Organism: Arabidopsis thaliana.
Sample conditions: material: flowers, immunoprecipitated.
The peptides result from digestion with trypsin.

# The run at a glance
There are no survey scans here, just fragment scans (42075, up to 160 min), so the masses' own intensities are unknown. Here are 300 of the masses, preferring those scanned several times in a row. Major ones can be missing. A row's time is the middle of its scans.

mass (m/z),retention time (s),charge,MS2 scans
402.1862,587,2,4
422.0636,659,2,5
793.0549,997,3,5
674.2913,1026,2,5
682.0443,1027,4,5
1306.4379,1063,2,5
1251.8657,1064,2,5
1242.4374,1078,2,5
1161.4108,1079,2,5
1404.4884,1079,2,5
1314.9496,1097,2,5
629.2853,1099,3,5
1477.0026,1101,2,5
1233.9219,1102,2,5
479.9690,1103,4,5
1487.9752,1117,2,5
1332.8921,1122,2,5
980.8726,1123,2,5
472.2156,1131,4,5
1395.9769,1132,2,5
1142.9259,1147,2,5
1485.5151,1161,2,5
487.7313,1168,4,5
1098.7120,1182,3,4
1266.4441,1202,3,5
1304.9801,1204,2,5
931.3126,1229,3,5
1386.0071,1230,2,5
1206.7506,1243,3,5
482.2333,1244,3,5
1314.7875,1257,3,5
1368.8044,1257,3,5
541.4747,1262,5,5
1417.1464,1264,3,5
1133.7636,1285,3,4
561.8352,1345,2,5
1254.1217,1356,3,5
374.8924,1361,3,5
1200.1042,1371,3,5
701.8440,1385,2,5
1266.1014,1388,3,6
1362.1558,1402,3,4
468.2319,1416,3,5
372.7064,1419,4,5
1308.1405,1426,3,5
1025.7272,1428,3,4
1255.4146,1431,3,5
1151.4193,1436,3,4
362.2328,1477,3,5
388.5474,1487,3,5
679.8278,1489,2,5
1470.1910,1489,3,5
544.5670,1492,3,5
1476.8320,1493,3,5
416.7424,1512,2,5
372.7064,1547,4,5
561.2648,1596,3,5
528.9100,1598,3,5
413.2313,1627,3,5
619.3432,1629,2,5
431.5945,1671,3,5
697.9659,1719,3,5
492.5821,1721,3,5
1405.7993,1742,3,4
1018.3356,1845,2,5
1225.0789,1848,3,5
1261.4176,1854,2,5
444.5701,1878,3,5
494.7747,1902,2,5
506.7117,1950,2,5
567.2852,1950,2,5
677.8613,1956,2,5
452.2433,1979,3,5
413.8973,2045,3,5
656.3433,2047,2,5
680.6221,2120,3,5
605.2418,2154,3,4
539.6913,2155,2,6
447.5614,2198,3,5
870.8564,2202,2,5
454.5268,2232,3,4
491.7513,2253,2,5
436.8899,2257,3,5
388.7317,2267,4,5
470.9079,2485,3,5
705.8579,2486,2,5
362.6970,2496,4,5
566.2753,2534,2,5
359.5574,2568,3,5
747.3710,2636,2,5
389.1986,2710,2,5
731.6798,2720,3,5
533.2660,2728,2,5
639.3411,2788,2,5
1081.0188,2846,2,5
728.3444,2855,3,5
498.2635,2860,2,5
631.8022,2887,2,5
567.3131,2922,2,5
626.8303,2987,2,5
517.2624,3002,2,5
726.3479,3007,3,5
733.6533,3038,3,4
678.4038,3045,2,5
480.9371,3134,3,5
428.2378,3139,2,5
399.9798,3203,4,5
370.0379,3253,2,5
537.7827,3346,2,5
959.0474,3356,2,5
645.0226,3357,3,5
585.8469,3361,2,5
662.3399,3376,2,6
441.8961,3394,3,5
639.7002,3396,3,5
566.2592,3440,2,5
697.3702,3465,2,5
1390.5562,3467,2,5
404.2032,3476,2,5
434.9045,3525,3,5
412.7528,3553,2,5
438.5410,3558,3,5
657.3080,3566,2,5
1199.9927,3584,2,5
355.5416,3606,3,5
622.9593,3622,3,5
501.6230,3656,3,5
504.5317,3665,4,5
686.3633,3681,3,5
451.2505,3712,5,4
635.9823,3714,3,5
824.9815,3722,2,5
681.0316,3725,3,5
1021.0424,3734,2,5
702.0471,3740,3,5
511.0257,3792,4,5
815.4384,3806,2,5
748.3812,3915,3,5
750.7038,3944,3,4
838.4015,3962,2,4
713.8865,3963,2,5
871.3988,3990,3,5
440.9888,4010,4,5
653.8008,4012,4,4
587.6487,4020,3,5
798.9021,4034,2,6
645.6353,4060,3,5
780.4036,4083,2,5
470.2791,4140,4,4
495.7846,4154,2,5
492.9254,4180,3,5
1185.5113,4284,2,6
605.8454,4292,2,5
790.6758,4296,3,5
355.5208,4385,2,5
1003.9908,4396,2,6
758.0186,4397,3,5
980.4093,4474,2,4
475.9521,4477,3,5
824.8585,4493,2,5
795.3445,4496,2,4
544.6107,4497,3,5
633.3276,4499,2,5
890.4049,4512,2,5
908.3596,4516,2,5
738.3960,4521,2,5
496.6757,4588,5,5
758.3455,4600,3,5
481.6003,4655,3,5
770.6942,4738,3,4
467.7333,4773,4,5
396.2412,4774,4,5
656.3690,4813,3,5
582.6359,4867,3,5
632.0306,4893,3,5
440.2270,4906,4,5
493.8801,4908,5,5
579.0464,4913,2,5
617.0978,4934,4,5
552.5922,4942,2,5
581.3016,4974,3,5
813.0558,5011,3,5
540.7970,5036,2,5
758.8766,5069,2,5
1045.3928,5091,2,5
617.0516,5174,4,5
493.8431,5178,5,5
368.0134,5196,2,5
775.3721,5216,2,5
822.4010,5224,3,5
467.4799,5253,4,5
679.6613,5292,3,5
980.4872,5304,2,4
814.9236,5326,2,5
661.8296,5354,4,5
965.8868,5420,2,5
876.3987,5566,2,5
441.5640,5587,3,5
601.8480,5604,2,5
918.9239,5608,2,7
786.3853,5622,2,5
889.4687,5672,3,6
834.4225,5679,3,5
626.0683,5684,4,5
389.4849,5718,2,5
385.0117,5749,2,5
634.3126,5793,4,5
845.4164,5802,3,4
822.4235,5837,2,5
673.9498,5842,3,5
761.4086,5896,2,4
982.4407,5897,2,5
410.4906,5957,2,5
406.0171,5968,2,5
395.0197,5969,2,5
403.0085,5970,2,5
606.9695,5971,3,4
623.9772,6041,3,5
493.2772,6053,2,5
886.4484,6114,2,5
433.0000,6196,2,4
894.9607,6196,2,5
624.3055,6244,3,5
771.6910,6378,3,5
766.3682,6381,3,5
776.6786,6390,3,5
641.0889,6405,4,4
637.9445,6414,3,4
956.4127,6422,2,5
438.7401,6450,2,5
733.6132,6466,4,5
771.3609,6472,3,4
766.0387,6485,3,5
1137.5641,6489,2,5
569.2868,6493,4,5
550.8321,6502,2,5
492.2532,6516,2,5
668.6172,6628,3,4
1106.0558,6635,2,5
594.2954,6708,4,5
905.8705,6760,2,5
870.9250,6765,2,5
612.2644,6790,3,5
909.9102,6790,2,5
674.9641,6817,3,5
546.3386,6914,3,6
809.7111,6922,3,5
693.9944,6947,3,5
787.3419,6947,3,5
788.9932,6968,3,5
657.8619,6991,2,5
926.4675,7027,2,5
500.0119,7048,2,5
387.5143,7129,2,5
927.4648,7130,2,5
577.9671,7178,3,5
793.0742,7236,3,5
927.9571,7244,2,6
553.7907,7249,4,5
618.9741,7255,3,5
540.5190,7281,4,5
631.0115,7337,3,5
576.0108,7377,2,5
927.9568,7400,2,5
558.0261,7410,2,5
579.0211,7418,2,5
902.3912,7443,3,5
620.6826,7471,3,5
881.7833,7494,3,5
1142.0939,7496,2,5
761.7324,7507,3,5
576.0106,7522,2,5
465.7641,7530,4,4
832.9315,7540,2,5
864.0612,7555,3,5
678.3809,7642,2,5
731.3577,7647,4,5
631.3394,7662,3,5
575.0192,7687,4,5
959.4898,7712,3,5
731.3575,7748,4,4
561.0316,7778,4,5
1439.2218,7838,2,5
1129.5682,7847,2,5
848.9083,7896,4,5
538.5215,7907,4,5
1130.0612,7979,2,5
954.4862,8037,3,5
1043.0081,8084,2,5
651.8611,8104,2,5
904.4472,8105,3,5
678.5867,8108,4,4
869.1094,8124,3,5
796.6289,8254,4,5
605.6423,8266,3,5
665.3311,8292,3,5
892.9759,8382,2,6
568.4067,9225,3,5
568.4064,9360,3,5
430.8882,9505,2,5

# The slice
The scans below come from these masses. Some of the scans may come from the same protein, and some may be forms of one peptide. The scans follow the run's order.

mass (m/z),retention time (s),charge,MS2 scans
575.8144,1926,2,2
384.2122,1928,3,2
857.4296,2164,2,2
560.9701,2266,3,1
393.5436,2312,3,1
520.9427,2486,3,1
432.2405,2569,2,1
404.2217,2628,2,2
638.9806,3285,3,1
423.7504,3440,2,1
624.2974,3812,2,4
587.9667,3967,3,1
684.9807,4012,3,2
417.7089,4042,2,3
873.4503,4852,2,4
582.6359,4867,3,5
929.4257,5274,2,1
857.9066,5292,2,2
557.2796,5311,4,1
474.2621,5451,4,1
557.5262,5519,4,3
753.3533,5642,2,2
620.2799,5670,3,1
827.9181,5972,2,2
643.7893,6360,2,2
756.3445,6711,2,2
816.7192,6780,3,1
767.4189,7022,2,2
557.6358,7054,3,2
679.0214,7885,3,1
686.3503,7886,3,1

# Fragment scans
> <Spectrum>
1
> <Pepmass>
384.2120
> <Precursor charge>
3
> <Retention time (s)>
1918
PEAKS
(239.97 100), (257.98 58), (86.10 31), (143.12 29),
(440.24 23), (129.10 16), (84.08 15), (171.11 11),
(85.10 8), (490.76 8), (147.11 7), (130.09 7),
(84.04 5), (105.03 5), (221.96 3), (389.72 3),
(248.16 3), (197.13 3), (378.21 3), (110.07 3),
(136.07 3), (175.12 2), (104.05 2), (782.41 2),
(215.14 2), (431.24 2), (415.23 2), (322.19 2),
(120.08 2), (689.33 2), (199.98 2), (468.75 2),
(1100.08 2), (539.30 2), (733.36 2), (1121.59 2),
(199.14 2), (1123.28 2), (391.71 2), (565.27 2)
Hits: {"GLTPNRYTTK": "99%"}
From: GDSL esterase/lipase EXL4 (EXL4, Q0WUV7)
Fragment annotation: [(147.11, "y_1"), (248.16, "y_2"), (782.41, "y_6"), (391.71, "y_6(2+)"), (440.24, "y_7(2+)"), (490.76, "y_8(2+)"), (171.11, "b_2"), (129.10, "y_1-18"), (130.09, "y_1-17"), (431.24, "y_7-18(2+)"), (143.12, "a_2"), (378.21, "prec-18(3+)"), (84.08, "immonium K-17"), (86.10, "immonium L/I"), (136.07, "immonium Y")]

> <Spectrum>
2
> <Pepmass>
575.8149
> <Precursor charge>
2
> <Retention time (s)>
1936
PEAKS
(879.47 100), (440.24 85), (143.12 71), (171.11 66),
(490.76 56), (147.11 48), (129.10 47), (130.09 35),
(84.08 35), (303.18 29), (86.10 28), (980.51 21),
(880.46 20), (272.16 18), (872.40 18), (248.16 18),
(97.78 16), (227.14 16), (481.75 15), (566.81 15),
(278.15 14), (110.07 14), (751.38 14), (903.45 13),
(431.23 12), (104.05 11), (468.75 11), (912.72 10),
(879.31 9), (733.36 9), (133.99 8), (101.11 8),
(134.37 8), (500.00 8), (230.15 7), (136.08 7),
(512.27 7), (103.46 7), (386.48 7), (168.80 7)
Same neutral mass as scan 1, in a different charge state and at about the same time. Shared peaks include scan 1's b_2, y_1, y_2, y_7(2+) and y_8(2+).
Hits: {"GLTPNRYTTK": "99%"}
From: GDSL esterase/lipase EXL4 (EXL4, Q0WUV7)
Fragment annotation: [(147.11, "y_1"), (248.16, "y_2"), (512.27, "y_4"), (879.47, "y_7"), (440.24, "y_7(2+)"), (980.51, "y_8"), (490.76, "y_8(2+)"), (171.11, "b_2"), (272.16, "b_3"), (129.10, "y_1-18"), (130.09, "y_1-17"), (230.15, "y_2-18"), (431.23, "y_7-18(2+)"), (481.75, "y_8-18(2+)"), (143.12, "a_2"), (566.81, "prec-18(2+)"), (733.36, "internal-PNRYTT"), (84.08, "immonium K-17"), (86.10, "immonium L/I"), (101.11, "immonium K"), (136.08, "immonium Y")]

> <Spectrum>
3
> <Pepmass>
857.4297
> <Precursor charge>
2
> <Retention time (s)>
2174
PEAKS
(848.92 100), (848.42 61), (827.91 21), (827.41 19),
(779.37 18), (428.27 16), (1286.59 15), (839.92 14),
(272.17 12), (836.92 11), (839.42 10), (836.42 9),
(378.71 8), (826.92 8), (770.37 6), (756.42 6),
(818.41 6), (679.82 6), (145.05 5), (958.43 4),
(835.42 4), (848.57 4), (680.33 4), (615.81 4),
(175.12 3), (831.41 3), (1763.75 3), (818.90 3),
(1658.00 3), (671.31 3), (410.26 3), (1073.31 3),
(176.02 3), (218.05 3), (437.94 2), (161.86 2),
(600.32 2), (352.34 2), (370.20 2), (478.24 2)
Hits: {"LIEEQETDRGDRPR": "90%"}
From: Photosynthetic NDH subunit of lumenal location 5, chloroplastic (PNSL5, Q9ASS6)
Fragment annotation: [(175.12, "y_1"), (272.17, "y_2"), (428.27, "y_3"), (600.32, "y_5"), (756.42, "y_6"), (679.82, "y_11(2+)"), (958.43, "b_8"), (1286.59, "b_11"), (770.37, "b_13(2+)"), (410.26, "y_3-18"), (478.24, "y_8-17(2+)"), (671.31, "y_11-17(2+)"), (848.42, "prec-18(2+)"), (848.92, "prec-17(2+)")]

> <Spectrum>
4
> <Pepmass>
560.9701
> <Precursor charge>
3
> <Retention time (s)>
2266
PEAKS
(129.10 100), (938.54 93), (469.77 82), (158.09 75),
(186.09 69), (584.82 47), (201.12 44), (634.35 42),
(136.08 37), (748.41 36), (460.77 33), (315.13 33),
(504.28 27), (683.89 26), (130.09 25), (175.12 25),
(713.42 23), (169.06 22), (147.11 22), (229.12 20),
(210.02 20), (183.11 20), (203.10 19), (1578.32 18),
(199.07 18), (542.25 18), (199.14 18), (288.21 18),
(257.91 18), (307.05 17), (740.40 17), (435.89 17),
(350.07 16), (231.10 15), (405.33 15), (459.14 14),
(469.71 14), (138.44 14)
Hits: {"NAEVVTEPQSKITHK": "99%"}
From: Photosynthetic NDH subunit of lumenal location 5, chloroplastic (PNSL5, Q9ASS6)
Fragment annotation: [(147.11, "y_1"), (713.42, "y_6"), (938.54, "y_8"), (469.77, "y_8(2+)"), (584.82, "y_10(2+)"), (634.35, "y_11(2+)"), (683.89, "y_12(2+)"), (748.41, "y_13(2+)"), (186.09, "b_2"), (315.13, "b_3"), (129.10, "y_1-18"), (130.09, "y_1-17"), (460.77, "y_8-18(2+)"), (169.06, "b_2-17"), (158.09, "a_2"), (183.11, "internal-VT-18"), (199.14, "internal-VV"), (201.12, "internal-VT"), (203.10, "internal-TE-28"), (229.12, "internal-EV"), (231.10, "internal-TE")]

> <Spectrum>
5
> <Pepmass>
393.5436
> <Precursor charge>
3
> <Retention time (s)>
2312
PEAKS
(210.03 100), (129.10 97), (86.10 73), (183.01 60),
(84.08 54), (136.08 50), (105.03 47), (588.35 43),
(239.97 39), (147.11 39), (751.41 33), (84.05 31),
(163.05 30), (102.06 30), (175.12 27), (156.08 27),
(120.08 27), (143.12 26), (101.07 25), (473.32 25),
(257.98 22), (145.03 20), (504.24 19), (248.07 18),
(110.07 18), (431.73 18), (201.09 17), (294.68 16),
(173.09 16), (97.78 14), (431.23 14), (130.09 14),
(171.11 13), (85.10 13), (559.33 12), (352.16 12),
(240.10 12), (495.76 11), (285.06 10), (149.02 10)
Hits: {"VAEQYN[+0.9840]GKLR": "99%"}
From: GDSL esterase/lipase EXL4 (EXL4, Q0WUV7)
Fragment annotation: [(175.12, "y_1"), (473.32, "y_4"), (588.35, "y_5"), (294.68, "y_5(2+)"), (751.41, "y_6"), (171.11, "b_2"), (431.73, "y_7-17(2+)"), (495.76, "y_8-18(2+)"), (143.12, "a_2"), (84.05, "immonium E-18"), (84.08, "immonium K-17"), (86.10, "immonium L/I"), (101.07, "immonium Q"), (102.06, "immonium E"), (136.08, "immonium Y")]

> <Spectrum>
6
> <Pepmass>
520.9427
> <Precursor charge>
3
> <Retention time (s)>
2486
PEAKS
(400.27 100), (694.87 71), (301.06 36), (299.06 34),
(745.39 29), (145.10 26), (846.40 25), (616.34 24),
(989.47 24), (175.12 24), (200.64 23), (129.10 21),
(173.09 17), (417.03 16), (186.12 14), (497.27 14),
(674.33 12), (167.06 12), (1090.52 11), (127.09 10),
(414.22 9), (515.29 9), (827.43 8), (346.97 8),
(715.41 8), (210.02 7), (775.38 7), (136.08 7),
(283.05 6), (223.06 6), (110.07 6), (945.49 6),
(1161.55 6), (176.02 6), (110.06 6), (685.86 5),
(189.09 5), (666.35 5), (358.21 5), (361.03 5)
Hits: {"ATGYRAPEVTDPKR": "99%"}
From: Probable inactive receptor kinase At1g48480 (RKL1, Q9LP77)
Fragment annotation: [(175.12, "y_1"), (400.27, "y_3"), (200.64, "y_3(2+)"), (515.29, "y_4"), (616.34, "y_5"), (715.41, "y_6"), (358.21, "y_6(2+)"), (666.35, "y_11(2+)"), (694.87, "y_12(2+)"), (745.39, "y_13(2+)"), (173.09, "b_2"), (846.40, "b_8"), (945.49, "b_9"), (1161.55, "b_11"), (827.43, "y_7-17"), (414.22, "y_7-17(2+)"), (685.86, "y_12-18(2+)"), (145.10, "a_2"), (136.08, "immonium Y")]

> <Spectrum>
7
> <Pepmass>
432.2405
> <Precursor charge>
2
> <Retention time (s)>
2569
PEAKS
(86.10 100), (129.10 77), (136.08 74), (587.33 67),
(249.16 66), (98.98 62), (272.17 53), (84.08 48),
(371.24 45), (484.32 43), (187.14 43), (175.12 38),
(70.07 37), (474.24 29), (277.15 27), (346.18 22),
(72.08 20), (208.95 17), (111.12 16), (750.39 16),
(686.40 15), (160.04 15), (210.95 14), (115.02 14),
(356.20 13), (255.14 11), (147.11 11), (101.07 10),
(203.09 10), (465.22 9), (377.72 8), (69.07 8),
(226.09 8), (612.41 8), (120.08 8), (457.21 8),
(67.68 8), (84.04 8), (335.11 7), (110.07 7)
Hits: {"LYLQGNR": "98%"}
From: Probable inactive receptor kinase At1g48480 (RKL1, Q9LP77) (or a close relative)
Fragment annotation: [(175.12, "y_1"), (346.18, "y_3"), (474.24, "y_4"), (587.33, "y_5"), (750.39, "y_6"), (277.15, "b_2"), (457.21, "y_4-17"), (249.16, "a_2"), (84.04, "immonium Q-17"), (86.10, "immonium L/I"), (101.07, "immonium Q"), (136.08, "immonium Y")]

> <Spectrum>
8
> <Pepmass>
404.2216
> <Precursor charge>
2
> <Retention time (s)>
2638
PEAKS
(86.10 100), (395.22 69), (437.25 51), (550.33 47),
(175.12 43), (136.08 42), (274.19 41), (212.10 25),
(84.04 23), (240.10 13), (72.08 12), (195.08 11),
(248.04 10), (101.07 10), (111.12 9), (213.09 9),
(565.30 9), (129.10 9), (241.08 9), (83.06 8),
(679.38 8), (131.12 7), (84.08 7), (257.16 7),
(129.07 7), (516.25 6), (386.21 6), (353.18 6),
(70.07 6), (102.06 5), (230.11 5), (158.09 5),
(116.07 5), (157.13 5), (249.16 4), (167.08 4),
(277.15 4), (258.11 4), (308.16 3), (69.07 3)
Hits: {"EAGLYVR": "95%"}
From: Uncharacterized protein (AN1_LOCUS17835, A0A654FNE7)
Fragment annotation: [(175.12, "y_1"), (274.19, "y_2"), (437.25, "y_3"), (550.33, "y_4"), (258.11, "b_3"), (158.09, "y_1-17"), (257.16, "y_2-17"), (240.10, "b_3-18"), (353.18, "b_4-18"), (516.25, "b_5-18"), (102.06, "a_1"), (230.11, "a_3"), (395.22, "prec-18(2+)"), (101.07, "internal-AG-28"), (129.07, "internal-AG"), (249.16, "internal-LY-28"), (277.15, "internal-LY"), (72.08, "immonium V"), (84.04, "immonium E-18"), (86.10, "immonium L/I"), (136.08, "immonium Y")]

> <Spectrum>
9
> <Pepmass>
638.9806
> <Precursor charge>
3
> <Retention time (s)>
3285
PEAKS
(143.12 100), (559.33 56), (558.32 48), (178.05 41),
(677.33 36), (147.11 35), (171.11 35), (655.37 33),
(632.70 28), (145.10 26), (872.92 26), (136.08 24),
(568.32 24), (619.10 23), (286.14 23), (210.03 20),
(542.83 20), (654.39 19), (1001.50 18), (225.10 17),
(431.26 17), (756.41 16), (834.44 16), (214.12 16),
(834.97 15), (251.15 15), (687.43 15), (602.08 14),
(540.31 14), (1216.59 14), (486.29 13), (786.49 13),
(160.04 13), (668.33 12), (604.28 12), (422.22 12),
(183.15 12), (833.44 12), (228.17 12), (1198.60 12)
Hits: {"GLDYLHSQGTSTSHGNIK": "99%"}
From: Probable inactive receptor kinase At1g48480 (RKL1, Q9LP77)
Fragment annotation: [(147.11, "y_1"), (431.26, "y_4"), (568.32, "y_5"), (756.41, "y_7"), (422.22, "y_8(2+)"), (1001.50, "y_10"), (1216.59, "y_12"), (677.33, "y_13(2+)"), (872.92, "y_16(2+)"), (171.11, "b_2"), (286.14, "b_3"), (668.33, "y_13-18(2+)"), (143.12, "a_2"), (225.10, "internal-HS"), (251.15, "internal-LH"), (136.08, "immonium Y")]

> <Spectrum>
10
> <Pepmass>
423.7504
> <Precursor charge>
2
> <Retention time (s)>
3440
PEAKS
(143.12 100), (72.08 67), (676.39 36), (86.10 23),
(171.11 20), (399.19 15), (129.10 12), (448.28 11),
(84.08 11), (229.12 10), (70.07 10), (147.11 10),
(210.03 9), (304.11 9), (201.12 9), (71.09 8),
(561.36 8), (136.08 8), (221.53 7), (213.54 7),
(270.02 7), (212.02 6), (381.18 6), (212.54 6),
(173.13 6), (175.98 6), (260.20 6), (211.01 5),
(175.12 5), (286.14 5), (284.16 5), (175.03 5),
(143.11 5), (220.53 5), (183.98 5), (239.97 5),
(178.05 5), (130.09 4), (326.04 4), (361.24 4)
Hits: {"AVDISTIK": "99%"}
From: Probable inactive receptor kinase At1g48480 (RKL1, Q9LP77)
Fragment annotation: [(147.11, "y_1"), (260.20, "y_2"), (361.24, "y_3"), (448.28, "y_4"), (561.36, "y_5"), (676.39, "y_6"), (171.11, "b_2"), (286.14, "b_3"), (129.10, "y_1-18"), (130.09, "y_1-17"), (143.12, "a_2"), (173.13, "internal-IS-28"), (201.12, "internal-IS"), (229.12, "internal-DI"), (72.08, "immonium V"), (84.08, "immonium K-17"), (86.10, "immonium L/I")]

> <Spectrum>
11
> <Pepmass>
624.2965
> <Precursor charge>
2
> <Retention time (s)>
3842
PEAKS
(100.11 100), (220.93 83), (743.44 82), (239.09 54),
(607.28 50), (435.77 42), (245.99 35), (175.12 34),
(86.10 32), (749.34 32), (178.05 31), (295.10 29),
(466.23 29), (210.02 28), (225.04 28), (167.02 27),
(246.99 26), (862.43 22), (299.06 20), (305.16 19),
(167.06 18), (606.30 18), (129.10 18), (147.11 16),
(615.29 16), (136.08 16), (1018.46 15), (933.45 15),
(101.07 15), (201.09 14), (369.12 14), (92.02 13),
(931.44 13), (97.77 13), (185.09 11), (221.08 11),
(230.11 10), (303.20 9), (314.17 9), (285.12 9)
Hits: {"QTSPC[+57.0215]NWAGVK": "90%"}
From: Probable inactive receptor kinase At1g48480 (RKL1, Q9LP77)
Fragment annotation: [(147.11, "y_1"), (303.20, "y_3"), (931.44, "y_8"), (466.23, "y_8(2+)"), (230.11, "b_2"), (129.10, "y_1-18"), (101.07, "a_1"), (615.29, "prec-18(2+)")]

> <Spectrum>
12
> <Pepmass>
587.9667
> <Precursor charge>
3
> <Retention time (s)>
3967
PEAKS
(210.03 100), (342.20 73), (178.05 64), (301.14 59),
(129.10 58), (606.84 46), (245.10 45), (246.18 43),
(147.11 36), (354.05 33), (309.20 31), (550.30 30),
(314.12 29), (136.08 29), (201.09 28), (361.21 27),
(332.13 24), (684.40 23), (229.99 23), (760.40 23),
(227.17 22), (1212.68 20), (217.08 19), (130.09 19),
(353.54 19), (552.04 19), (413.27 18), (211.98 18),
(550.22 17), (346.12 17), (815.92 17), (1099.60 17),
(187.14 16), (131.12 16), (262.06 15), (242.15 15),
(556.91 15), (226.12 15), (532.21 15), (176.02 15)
Hits: {"KKVVIADC[+57.0215]GQLPM[+15.9949]SEA": "60%"}
From: Photosynthetic NDH subunit of lumenal location 5, chloroplastic (PNSL5, Q9ASS6), if the peptide is right
Fragment annotation: [(550.22, "y_5"), (129.10, "b_2(2+)"), (1099.60, "b_10"), (550.30, "b_10(2+)"), (1212.68, "b_11"), (606.84, "b_11(2+)"), (201.09, "y_2-18"), (532.21, "y_5-18")]

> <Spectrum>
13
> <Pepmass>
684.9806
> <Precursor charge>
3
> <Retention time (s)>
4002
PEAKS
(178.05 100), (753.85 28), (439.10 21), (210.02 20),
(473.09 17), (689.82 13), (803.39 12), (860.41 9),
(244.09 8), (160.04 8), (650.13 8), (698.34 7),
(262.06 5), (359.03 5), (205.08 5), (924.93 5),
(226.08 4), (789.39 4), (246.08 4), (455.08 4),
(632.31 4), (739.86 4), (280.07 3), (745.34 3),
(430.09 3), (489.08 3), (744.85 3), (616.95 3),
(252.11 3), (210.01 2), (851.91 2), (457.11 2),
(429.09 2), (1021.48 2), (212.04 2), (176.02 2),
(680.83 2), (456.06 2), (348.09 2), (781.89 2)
Hits: {"KMENLRPYSGSDQVNEAD": "90%"}
From: Probable inactive receptor kinase At1g48480 (RKL1, Q9LP77)
Fragment annotation: [(205.08, "y_2"), (632.31, "b_11(2+)"), (689.82, "b_12(2+)"), (753.85, "b_13(2+)"), (803.39, "b_14(2+)"), (860.41, "b_15(2+)"), (924.93, "b_16(2+)"), (744.85, "b_13-18(2+)"), (745.34, "b_13-17(2+)")]

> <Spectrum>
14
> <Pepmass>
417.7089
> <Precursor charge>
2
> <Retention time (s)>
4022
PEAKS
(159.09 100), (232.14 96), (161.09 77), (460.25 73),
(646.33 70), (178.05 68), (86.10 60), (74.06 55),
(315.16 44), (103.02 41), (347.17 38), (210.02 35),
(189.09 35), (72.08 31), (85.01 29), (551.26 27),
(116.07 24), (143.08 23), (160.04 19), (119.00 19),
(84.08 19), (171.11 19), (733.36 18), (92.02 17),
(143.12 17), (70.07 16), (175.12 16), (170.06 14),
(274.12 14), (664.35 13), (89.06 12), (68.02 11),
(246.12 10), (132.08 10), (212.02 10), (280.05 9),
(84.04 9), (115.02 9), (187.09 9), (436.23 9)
Hits: {"TSWLDGR": "99%"}
From: Photosynthetic NDH subunit of lumenal location 5, chloroplastic (PNSL5, Q9ASS6) (or a close relative)
Fragment annotation: [(175.12, "y_1"), (232.14, "y_2"), (347.17, "y_3"), (460.25, "y_4"), (646.33, "y_5"), (733.36, "y_6"), (189.09, "b_2"), (315.16, "y_5-17(2+)"), (74.06, "a_1"), (161.09, "a_2"), (246.12, "internal-SW-28"), (274.12, "internal-SW"), (86.10, "immonium L/I"), (159.09, "immonium W")]

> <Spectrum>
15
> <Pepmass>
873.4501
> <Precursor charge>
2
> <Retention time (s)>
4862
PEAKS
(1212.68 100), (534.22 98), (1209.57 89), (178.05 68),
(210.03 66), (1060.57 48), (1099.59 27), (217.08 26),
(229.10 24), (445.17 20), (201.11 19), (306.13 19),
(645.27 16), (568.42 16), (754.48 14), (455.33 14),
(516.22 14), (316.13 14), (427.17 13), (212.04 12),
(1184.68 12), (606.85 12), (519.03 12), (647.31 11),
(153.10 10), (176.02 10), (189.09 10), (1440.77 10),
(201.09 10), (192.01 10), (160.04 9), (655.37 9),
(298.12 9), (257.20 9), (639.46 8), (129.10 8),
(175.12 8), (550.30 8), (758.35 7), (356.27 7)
Hits: {"KKVVIADC[+57.0215]GQLPMSEA": "99%"}
From: Photosynthetic NDH subunit of lumenal location 5, chloroplastic (PNSL5, Q9ASS6)
Fragment annotation: [(306.13, "y_3"), (534.22, "y_5"), (647.31, "y_6"), (257.20, "b_2"), (356.27, "b_3"), (455.33, "b_4"), (568.42, "b_5"), (639.46, "b_6"), (754.48, "b_7"), (1099.59, "b_10"), (550.30, "b_10(2+)"), (1212.68, "b_11"), (606.85, "b_11(2+)"), (655.37, "b_12(2+)"), (1440.77, "b_13"), (201.09, "y_2-18"), (516.22, "y_5-18"), (758.35, "y_7-17"), (1184.68, "a_11"), (189.09, "internal-SE-28"), (201.11, "internal-PM-28"), (217.08, "internal-SE"), (229.10, "internal-PM"), (298.12, "internal-PMS-18"), (316.13, "internal-PMS"), (445.17, "internal-PMSE")]

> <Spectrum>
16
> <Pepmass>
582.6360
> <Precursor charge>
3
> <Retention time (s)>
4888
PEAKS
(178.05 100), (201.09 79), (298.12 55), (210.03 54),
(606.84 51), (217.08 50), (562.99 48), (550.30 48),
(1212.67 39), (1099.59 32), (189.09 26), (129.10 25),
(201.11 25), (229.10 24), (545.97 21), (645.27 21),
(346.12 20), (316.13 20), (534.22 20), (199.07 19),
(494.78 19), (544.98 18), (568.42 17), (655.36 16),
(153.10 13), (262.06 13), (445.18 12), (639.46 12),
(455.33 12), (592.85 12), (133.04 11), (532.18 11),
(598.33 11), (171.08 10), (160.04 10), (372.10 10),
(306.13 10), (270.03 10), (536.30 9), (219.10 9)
Same neutral mass as scan 15, at another charge and at about the same time. Shared peaks include that scan's b_6, b_10, b_10(2+), b_11, b_11(2+), b_12(2+), y_3 and y_5.
Hits: {"KKVVIADC[+57.0215]GQLPMSEA": "99%"}
From: Photosynthetic NDH subunit of lumenal location 5, chloroplastic (PNSL5, Q9ASS6)
Fragment annotation: [(219.10, "y_2"), (306.13, "y_3"), (534.22, "y_5"), (129.10, "b_2(2+)"), (455.33, "b_4"), (568.42, "b_5"), (639.46, "b_6"), (1099.59, "b_10"), (550.30, "b_10(2+)"), (1212.67, "b_11"), (606.84, "b_11(2+)"), (655.36, "b_12(2+)"), (201.09, "y_2-18"), (598.33, "b_11-17(2+)"), (298.12, "internal-PMS-18"), (316.13, "internal-PMS"), (346.12, "internal-C[+57.0215]GQ"), (445.18, "internal-PMSE"), (133.04, "immonium C(cam)")]

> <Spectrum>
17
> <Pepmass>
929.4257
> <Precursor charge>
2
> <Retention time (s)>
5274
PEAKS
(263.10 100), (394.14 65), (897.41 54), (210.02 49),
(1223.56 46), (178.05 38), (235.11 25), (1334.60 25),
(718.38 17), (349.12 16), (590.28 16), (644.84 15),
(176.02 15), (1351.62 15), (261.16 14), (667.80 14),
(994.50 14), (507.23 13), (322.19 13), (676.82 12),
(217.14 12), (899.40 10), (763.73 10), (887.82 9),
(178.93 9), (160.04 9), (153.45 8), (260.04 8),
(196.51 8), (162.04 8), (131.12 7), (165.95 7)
Hits: {"DFMIQGGDFEKGNGTGGK": "90%"}
From: Photosynthetic NDH subunit of lumenal location 5, chloroplastic (PNSL5, Q9ASS6)
Fragment annotation: [(261.16, "y_3"), (590.28, "y_7"), (718.38, "y_8"), (994.50, "y_10"), (1223.56, "y_13"), (1351.62, "y_14"), (263.10, "b_2"), (394.14, "b_3"), (507.23, "b_4"), (1334.60, "y_14-17"), (667.80, "y_14-17(2+)"), (235.11, "a_2")]

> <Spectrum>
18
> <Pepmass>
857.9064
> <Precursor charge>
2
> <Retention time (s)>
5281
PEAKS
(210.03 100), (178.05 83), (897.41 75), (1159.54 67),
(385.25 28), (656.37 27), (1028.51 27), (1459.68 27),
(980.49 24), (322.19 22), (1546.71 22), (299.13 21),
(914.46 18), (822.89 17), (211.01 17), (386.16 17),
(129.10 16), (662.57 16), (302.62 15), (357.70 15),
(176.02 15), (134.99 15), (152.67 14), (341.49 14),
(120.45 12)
Hits: {"APSNSVMNEEGVDLPR": "90%"}
From: Probable inactive receptor kinase At1g48480 (RKL1, Q9LP77)
Fragment annotation: [(385.25, "y_3"), (656.37, "y_6"), (914.46, "y_8"), (1028.51, "y_9"), (1159.54, "y_10"), (1459.68, "y_13"), (1546.71, "y_14"), (299.13, "internal-PSN"), (386.16, "internal-PSNS")]

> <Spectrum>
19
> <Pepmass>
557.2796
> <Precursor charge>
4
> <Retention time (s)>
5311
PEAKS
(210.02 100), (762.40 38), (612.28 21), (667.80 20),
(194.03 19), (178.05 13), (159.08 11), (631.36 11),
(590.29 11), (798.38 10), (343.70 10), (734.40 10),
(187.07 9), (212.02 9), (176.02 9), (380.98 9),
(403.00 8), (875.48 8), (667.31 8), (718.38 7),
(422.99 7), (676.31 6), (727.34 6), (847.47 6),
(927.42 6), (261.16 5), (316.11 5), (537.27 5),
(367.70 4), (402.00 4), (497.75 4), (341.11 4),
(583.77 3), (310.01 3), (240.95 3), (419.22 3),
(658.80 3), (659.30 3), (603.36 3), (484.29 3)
Compared with scan 17, the neutral mass is about 368.25 Da heavier. Recurring here: scan 17's y_3, y_7 and y_8. Moved by the same mass: scan 17's b_2 to 631.36 (b_5 here), b_3 to 762.40 (b_6 here), b_4 to 875.48 (b_7 here).
Hits: {"VIRDFMIQGGDFEKGNGTGGK": "99%"}
From: Photosynthetic NDH subunit of lumenal location 5, chloroplastic (PNSL5, Q9ASS6)
Fragment annotation: [(261.16, "y_3"), (419.22, "y_5"), (590.29, "y_7"), (718.38, "y_8"), (497.75, "y_10(2+)"), (583.77, "y_12(2+)"), (612.28, "y_13(2+)"), (676.31, "y_14(2+)"), (798.38, "y_16(2+)"), (484.29, "b_4"), (631.36, "b_5"), (762.40, "b_6"), (875.48, "b_7"), (667.31, "y_14-18(2+)"), (667.80, "y_14-17(2+)"), (603.36, "a_5"), (734.40, "a_6")]

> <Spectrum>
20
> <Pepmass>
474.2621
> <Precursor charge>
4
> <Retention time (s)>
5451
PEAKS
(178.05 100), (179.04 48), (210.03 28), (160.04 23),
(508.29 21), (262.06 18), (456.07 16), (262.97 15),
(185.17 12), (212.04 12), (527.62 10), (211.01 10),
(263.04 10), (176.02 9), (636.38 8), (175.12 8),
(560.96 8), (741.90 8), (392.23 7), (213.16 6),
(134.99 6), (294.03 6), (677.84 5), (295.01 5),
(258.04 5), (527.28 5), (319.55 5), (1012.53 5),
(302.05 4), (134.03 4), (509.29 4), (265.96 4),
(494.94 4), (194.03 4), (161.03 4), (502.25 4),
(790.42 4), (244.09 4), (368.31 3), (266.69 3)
Hits: {"VLTPKDQVNDFKGYIR with an M+1 precursor": "99%"}
From: GDSL esterase/lipase EXL4 (EXL4, Q0WUV7)
Fragment annotation: [(175.12, "y_1"), (508.29, "y_4"), (636.38, "y_5"), (392.23, "y_6(2+)"), (1012.53, "y_8"), (677.84, "y_11(2+)"), (741.90, "y_12(2+)"), (494.94, "y_12(3+)"), (790.42, "y_13(2+)"), (527.28, "y_13(3+)"), (560.96, "y_14(3+)"), (213.16, "b_2"), (185.17, "a_2"), (527.62, "y_13(3+) M+1")]

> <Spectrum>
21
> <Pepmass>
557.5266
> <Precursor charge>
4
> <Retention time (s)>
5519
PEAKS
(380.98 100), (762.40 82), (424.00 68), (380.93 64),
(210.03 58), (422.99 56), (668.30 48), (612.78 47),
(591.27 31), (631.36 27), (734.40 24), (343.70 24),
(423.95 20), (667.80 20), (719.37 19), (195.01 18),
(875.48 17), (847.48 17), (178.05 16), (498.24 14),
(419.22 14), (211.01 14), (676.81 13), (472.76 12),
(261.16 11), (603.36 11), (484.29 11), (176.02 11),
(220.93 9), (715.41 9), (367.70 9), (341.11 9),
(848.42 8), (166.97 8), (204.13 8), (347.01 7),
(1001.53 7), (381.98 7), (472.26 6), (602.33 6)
Relative to scan 19, this peptide measures about 0.99 Da heavier. The peaks in common include scan 19's b_4, b_5, b_6, b_7, y_3 and y_5. Shifted by that mass, divided by the ion's charge: that scan's y_7 to 591.27, y_8 to 719.37, y_10(2+) to 498.24, y_13(2+) to 612.78, y_14(2+) to 676.81.
Hits: {"VIRDFMIQGGDFEKGN[+0.9840]GTGGK": "95%"}
From: Photosynthetic NDH subunit of lumenal location 5, chloroplastic (PNSL5, Q9ASS6)
Fragment annotation: [(204.13, "y_2"), (261.16, "y_3"), (419.22, "y_5"), (591.27, "y_7"), (719.37, "y_8"), (498.24, "y_10(2+)"), (612.78, "y_13(2+)"), (676.81, "y_14(2+)"), (484.29, "b_4"), (631.36, "b_5"), (762.40, "b_6"), (875.48, "b_7"), (667.80, "y_14-18(2+)"), (668.30, "y_14-17(2+)"), (603.36, "a_5"), (734.40, "a_6"), (847.48, "a_7")]

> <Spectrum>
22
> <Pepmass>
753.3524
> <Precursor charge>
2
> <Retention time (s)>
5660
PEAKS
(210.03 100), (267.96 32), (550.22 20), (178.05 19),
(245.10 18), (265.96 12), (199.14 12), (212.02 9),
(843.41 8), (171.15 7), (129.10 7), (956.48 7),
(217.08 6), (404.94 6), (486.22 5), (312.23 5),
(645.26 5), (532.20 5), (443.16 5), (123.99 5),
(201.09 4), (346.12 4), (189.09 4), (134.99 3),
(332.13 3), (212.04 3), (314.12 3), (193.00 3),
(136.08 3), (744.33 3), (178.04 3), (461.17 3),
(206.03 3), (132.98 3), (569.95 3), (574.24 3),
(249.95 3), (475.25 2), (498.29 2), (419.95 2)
Hits: {"VVIADC[+57.0215]GQLPM[+15.9949]SEA": "90%"}
From: Photosynthetic NDH subunit of lumenal location 5, chloroplastic (PNSL5, Q9ASS6)
Fragment annotation: [(550.22, "y_5"), (199.14, "b_2"), (312.23, "b_3"), (498.29, "b_5"), (843.41, "b_8"), (956.48, "b_9"), (201.09, "y_2-18"), (486.22, "y_5-64"), (532.20, "y_5-18"), (171.15, "a_2")]

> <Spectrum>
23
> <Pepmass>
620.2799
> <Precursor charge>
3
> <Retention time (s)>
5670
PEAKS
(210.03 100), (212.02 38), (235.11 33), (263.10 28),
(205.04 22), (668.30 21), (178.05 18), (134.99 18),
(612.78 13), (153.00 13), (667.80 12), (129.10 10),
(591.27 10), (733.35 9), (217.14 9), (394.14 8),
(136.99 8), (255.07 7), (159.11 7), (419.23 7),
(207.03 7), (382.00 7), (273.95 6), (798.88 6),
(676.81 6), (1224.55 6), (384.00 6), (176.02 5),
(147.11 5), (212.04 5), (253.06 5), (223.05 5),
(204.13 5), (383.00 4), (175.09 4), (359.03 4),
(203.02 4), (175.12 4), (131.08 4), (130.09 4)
Against scan 17, the neutral mass is about 0.98 Da heavier. The peaks in common include that scan's b_2 and b_3. Shifted by that mass: that scan's y_7 to 591.27, y_13 to 1224.55.
Hits: {"DFMIQGGDFEKGN[+0.9840]GTGGK": "95%"}
From: Photosynthetic NDH subunit of lumenal location 5, chloroplastic (PNSL5, Q9ASS6)
Fragment annotation: [(147.11, "y_1"), (204.13, "y_2"), (131.08, "y_3(2+)"), (419.23, "y_5"), (591.27, "y_7"), (1224.55, "y_13"), (612.78, "y_13(2+)"), (676.81, "y_14(2+)"), (733.35, "y_15(2+)"), (798.88, "y_16(2+)"), (263.10, "b_2"), (394.14, "b_3"), (129.10, "y_1-18"), (130.09, "y_1-17"), (667.80, "y_14-18(2+)"), (668.30, "y_14-17(2+)"), (235.11, "a_2")]

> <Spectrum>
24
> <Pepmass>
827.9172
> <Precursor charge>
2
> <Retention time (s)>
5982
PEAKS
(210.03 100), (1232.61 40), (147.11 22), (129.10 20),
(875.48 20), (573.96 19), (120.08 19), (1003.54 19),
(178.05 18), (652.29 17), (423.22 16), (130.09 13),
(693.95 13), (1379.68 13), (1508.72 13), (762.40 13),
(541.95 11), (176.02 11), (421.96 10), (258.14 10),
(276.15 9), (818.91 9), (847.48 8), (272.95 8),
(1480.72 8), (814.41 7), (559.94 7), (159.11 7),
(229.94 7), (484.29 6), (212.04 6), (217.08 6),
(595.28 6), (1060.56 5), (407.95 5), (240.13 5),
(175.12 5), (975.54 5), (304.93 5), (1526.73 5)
Against scan 19, this peptide measures about 571.27 Da lighter. Shared peaks include that scan's b_4, b_6 and b_7. Moved by the same mass: that scan's y_8 to 147.11 (y_1 here).
Hits: {"VIRDFMIQGGDFEK": "99%"}
From: Photosynthetic NDH subunit of lumenal location 5, chloroplastic (PNSL5, Q9ASS6)
Fragment annotation: [(147.11, "y_1"), (276.15, "y_2"), (423.22, "y_3"), (595.28, "y_5"), (652.29, "y_6"), (484.29, "b_4"), (762.40, "b_6"), (875.48, "b_7"), (1003.54, "b_8"), (1060.56, "b_9"), (1232.61, "b_11"), (1379.68, "b_12"), (1508.72, "b_13"), (129.10, "y_1-18"), (130.09, "y_1-17"), (258.14, "y_2-18"), (847.48, "a_7"), (1480.72, "a_13"), (818.91, "prec-18(2+)"), (120.08, "immonium F")]

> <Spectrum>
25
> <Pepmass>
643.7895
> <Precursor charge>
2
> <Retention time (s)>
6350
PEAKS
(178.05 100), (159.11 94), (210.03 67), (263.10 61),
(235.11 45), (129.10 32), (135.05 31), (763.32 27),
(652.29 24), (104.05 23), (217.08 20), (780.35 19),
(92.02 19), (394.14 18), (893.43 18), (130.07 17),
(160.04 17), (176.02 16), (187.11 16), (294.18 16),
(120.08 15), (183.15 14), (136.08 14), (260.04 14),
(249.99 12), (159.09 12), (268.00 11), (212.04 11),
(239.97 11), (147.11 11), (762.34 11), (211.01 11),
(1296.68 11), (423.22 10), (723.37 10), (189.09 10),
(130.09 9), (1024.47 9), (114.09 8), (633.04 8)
Relative to scan 24, this peptide measures about 368.26 Da lighter. Shared peaks include that scan's y_1, y_3 and y_6. Moved by the same mass: scan 24's b_6 to 394.14 (b_3 here).
Hits: {"DFMIQGGDFEK": "99%"}
From: Photosynthetic NDH subunit of lumenal location 5, chloroplastic (PNSL5, Q9ASS6)
Fragment annotation: [(147.11, "y_1"), (423.22, "y_3"), (652.29, "y_6"), (780.35, "y_7"), (893.43, "y_8"), (1024.47, "y_9"), (263.10, "b_2"), (394.14, "b_3"), (129.10, "y_1-18"), (130.09, "y_1-17"), (762.34, "y_7-18"), (763.32, "y_7-17"), (235.11, "a_2"), (104.05, "immonium M"), (120.08, "immonium F")]

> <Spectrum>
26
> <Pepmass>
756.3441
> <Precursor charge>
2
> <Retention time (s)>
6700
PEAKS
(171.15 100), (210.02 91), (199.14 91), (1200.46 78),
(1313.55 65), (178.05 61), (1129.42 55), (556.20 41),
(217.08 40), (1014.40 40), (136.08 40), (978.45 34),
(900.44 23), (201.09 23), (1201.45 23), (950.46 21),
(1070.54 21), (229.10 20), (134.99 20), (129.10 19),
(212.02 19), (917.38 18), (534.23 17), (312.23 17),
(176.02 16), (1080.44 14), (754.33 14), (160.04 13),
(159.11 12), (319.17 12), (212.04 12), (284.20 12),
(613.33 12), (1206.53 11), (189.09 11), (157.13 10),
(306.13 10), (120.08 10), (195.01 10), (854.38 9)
Hits: no reliable match

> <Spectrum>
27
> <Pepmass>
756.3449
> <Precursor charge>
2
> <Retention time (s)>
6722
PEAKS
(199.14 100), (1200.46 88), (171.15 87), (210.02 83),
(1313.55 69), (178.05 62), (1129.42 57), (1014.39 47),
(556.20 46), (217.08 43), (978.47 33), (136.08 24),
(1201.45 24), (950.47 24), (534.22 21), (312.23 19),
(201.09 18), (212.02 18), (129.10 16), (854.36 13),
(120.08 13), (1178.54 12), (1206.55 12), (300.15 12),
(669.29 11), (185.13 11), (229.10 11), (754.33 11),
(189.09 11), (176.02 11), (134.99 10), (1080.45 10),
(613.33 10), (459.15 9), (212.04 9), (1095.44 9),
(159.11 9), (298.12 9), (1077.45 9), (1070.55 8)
Against scan 22, the neutral mass is about 5.99 Da heavier. The peaks in common include that scan's b_2 and b_3. Shifted by that mass: scan 22's y_5 to 556.20.
Hits: {"VVIADC[+57.0215]GQLPMSEA and a sodium ion in place of a proton (+21.982 Da), position not fixed by the fragments": "90%"}
From: Photosynthetic NDH subunit of lumenal location 5, chloroplastic (PNSL5, Q9ASS6)
Fragment annotation: [(459.15, "y_4"), (556.20, "y_5"), (669.29, "y_6"), (854.36, "y_8"), (1014.39, "y_9"), (1129.42, "y_10"), (1200.46, "y_11"), (1313.55, "y_12"), (199.14, "b_2"), (312.23, "b_3"), (171.15, "a_2"), (185.13, "internal-IA"), (229.10, "internal-PM"), (300.15, "internal-IAD")]

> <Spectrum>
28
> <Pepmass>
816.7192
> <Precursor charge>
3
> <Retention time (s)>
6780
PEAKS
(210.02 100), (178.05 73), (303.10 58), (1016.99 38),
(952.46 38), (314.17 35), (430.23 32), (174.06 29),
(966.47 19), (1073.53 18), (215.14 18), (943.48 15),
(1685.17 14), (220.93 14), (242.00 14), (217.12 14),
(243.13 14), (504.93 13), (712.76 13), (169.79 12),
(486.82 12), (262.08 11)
Hits: {"[+42.0106]-MELESETQELHLHVNGEPEGK": "90%"}
From: Probable purine permease 6 (PUP6, O49722)
Fragment annotation: [(430.23, "y_4"), (966.47, "y_9"), (952.46, "y_17(2+)"), (1016.99, "y_18(2+)"), (1073.53, "y_19(2+)"), (174.06, "b_1"), (303.10, "b_2")]

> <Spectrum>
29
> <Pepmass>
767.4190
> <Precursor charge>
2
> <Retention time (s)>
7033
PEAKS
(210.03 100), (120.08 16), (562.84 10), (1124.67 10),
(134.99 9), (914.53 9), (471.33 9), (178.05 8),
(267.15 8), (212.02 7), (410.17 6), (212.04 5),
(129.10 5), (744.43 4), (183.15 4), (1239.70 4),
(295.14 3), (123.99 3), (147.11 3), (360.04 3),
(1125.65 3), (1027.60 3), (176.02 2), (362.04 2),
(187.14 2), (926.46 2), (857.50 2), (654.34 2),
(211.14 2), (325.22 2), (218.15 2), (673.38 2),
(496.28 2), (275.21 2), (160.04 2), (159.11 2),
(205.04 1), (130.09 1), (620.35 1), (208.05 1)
Hits: {"FFDPLGLASDPVKK": "99%"}
From: Chlorophyll a-b binding protein CP29.2, chloroplastic (LHCB4.2, Q9XF88)
Fragment annotation: [(147.11, "y_1"), (275.21, "y_2"), (471.33, "y_4"), (673.38, "y_6"), (744.43, "y_7"), (857.50, "y_8"), (914.53, "y_9"), (1027.60, "y_10"), (1124.67, "y_11"), (562.84, "y_11(2+)"), (1239.70, "y_12"), (620.35, "y_12(2+)"), (295.14, "b_2"), (410.17, "b_3"), (129.10, "y_1-18"), (130.09, "y_1-17"), (267.15, "a_2"), (325.22, "internal-PVK"), (120.08, "immonium F")]

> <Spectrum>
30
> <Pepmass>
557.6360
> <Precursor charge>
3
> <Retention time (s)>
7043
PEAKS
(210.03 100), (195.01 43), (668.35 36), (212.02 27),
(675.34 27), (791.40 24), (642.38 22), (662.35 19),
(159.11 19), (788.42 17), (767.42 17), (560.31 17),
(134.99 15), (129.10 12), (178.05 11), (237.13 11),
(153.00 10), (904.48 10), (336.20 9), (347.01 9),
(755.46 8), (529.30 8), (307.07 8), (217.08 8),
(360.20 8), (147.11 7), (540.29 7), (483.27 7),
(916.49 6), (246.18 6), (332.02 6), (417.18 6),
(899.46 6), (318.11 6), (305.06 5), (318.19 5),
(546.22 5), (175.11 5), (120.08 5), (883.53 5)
Hits: {"HVVFGQVIEGMEVVK": "99%"}
From: Photosynthetic NDH subunit of lumenal location 5, chloroplastic (PNSL5, Q9ASS6)
Fragment annotation: [(147.11, "y_1"), (246.18, "y_2"), (662.35, "y_6"), (791.40, "y_7"), (904.48, "y_8"), (237.13, "b_2"), (336.20, "b_3"), (483.27, "b_4"), (540.29, "b_5"), (668.35, "b_6"), (767.42, "b_7"), (129.10, "y_1-18"), (318.19, "b_3-18"), (318.11, "internal-EGM"), (417.18, "internal-GMEV"), (120.08, "immonium F")]

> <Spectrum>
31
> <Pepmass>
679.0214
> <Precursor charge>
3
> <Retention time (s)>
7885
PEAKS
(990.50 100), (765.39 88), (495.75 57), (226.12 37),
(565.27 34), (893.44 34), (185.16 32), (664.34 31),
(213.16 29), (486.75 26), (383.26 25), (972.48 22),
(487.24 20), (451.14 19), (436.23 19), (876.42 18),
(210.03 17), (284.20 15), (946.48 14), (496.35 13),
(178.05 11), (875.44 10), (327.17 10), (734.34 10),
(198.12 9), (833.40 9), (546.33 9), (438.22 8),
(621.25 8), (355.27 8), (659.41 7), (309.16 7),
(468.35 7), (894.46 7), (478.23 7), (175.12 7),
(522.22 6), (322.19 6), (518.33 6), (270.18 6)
Hits: {"IVIGLYGDDVPQTVENFR": "99%"}
From: Photosynthetic NDH subunit of lumenal location 5, chloroplastic (PNSL5, Q9ASS6)
Fragment annotation: [(175.12, "y_1"), (322.19, "y_2"), (436.23, "y_3"), (565.27, "y_4"), (664.34, "y_5"), (765.39, "y_6"), (893.44, "y_7"), (990.50, "y_8"), (495.75, "y_8(2+)"), (213.16, "b_2"), (383.26, "b_4"), (496.35, "b_5"), (659.41, "b_6"), (946.48, "b_9"), (875.44, "y_7-18"), (876.42, "y_7-17"), (438.22, "y_7-18(2+)"), (972.48, "y_8-18"), (486.75, "y_8-18(2+)"), (487.24, "y_8-17(2+)"), (185.16, "a_2"), (355.27, "a_4"), (468.35, "a_5"), (198.12, "internal-PQ-28"), (226.12, "internal-PQ"), (270.18, "internal-VIG"), (284.20, "internal-IGL"), (309.16, "internal-PQT-18"), (327.17, "internal-PQT"), (451.14, "internal-YGDD")]

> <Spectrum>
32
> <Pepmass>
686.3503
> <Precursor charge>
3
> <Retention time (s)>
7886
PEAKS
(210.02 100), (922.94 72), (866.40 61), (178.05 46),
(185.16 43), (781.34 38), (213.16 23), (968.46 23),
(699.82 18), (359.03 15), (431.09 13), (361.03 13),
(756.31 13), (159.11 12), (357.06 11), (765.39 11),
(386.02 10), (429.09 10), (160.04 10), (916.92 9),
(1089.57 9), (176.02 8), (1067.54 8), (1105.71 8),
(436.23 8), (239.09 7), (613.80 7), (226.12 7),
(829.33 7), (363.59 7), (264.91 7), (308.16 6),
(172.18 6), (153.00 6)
Against scan 31, this peptide measures about 21.99 Da heavier. Recurring here: scan 31's b_2, y_3 and y_6. Moved by the same mass: that scan's b_9 to 968.46.
Hits: {"IVIGLYGDDVPQTVENFR, carrying a sodium ion in place of a proton (+21.982 Da) at an undetermined site": "90%"}
From: Photosynthetic NDH subunit of lumenal location 5, chloroplastic (PNSL5, Q9ASS6)
Fragment annotation: [(436.23, "y_3"), (765.39, "y_6"), (1089.57, "y_9"), (613.80, "y_10(2+)"), (699.82, "y_12(2+)"), (781.34, "y_13(2+)"), (866.40, "y_15(2+)"), (922.94, "y_16(2+)"), (213.16, "b_2"), (968.46, "b_9"), (1067.54, "b_10"), (185.16, "a_2"), (226.12, "internal-PQ")]

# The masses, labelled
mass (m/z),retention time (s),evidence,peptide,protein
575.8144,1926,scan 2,GLTPNRYTTK,EXL4
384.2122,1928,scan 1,GLTPNRYTTK,EXL4
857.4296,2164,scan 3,LIEEQETDRGDRPR,PNSL5
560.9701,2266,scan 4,NAEVVTEPQSKITHK,PNSL5
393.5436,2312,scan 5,VAEQYN[+0.9840]GKLR,EXL4
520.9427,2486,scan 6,ATGYRAPEVTDPKR,RKL1
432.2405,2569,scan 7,LYLQGNR,RKL1 (or a close relative)
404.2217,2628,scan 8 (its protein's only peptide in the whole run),EAGLYVR,Uncharacterized protein (A0A654FNE7) (rests on one peptide)
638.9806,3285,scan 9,GLDYLHSQGTSTSHGNIK,RKL1
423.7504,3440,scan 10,AVDISTIK,RKL1
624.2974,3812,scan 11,QTSPC[+57.0215]NWAGVK,RKL1
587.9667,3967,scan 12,KKVVIADC[+57.0215]GQLPM[+15.9949]SEA (uncertain),"PNSL5, if the peptide is right"
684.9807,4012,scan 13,KMENLRPYSGSDQVNEAD,RKL1
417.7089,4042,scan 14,TSWLDGR,PNSL5 (or a close relative)
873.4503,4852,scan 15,KKVVIADC[+57.0215]GQLPMSEA,PNSL5
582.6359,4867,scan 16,KKVVIADC[+57.0215]GQLPMSEA,PNSL5
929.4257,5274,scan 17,DFMIQGGDFEKGNGTGGK,PNSL5
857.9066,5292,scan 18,APSNSVMNEEGVDLPR,RKL1
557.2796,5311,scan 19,VIRDFMIQGGDFEKGNGTGGK,PNSL5
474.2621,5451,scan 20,VLTPKDQVNDFKGYIR with an M+1 precursor,EXL4
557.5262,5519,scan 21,VIRDFMIQGGDFEKGN[+0.9840]GTGGK,PNSL5
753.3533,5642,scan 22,VVIADC[+57.0215]GQLPM[+15.9949]SEA,PNSL5
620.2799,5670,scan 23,DFMIQGGDFEKGN[+0.9840]GTGGK,PNSL5
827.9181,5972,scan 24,VIRDFMIQGGDFEK,PNSL5
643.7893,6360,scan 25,DFMIQGGDFEK,PNSL5
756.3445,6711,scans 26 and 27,"VVIADC[+57.0215]GQLPMSEA plus a sodium ion in place of a proton (+21.982 Da), site not determined",PNSL5
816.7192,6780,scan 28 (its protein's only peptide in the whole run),[+42.0106]-MELESETQELHLHVNGEPEGK,PUP6 (rests on one peptide)
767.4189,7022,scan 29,FFDPLGLASDPVKK,LHCB4.2
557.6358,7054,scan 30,HVVFGQVIEGMEVVK,PNSL5
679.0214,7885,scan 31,IVIGLYGDDVPQTVENFR,PNSL5
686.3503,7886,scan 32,"IVIGLYGDDVPQTVENFR plus a sodium ion in place of a proton (+21.982 Da), site not determined",PNSL5

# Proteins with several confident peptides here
- Scans 1, 2, 5 and 20: 3 peptides of GDSL esterase/lipase EXL4 (EXL4, Q0WUV7). These scans cover residues 125-140, 183-192 and 244-253 of its 343 residues.
- Scans 3, 4, 14, 15, 16, 17, 19, 21, 22, 23, 24, 25, 27, 30, 31 and 32: 11 peptides of Photosynthetic NDH subunit of lumenal location 5, chloroplastic (PNSL5, Q9ASS6). These scans cover residues 77-91, 109-126, 145-165 and 208-259 of its 259 residues. 1 of the peptides could also come from a close relative. Scan 12 may belong here too.
- Scans 6, 7, 9, 10, 11, 13 and 18: 7 peptides of Probable inactive receptor kinase At1g48480 (RKL1, Q9LP77). These scans cover residues 58-68, 126-132, 301-308, 481-498, 531-544, 566-581 and 638-655 of its 655 residues. 1 of the peptides could also come from a close relative.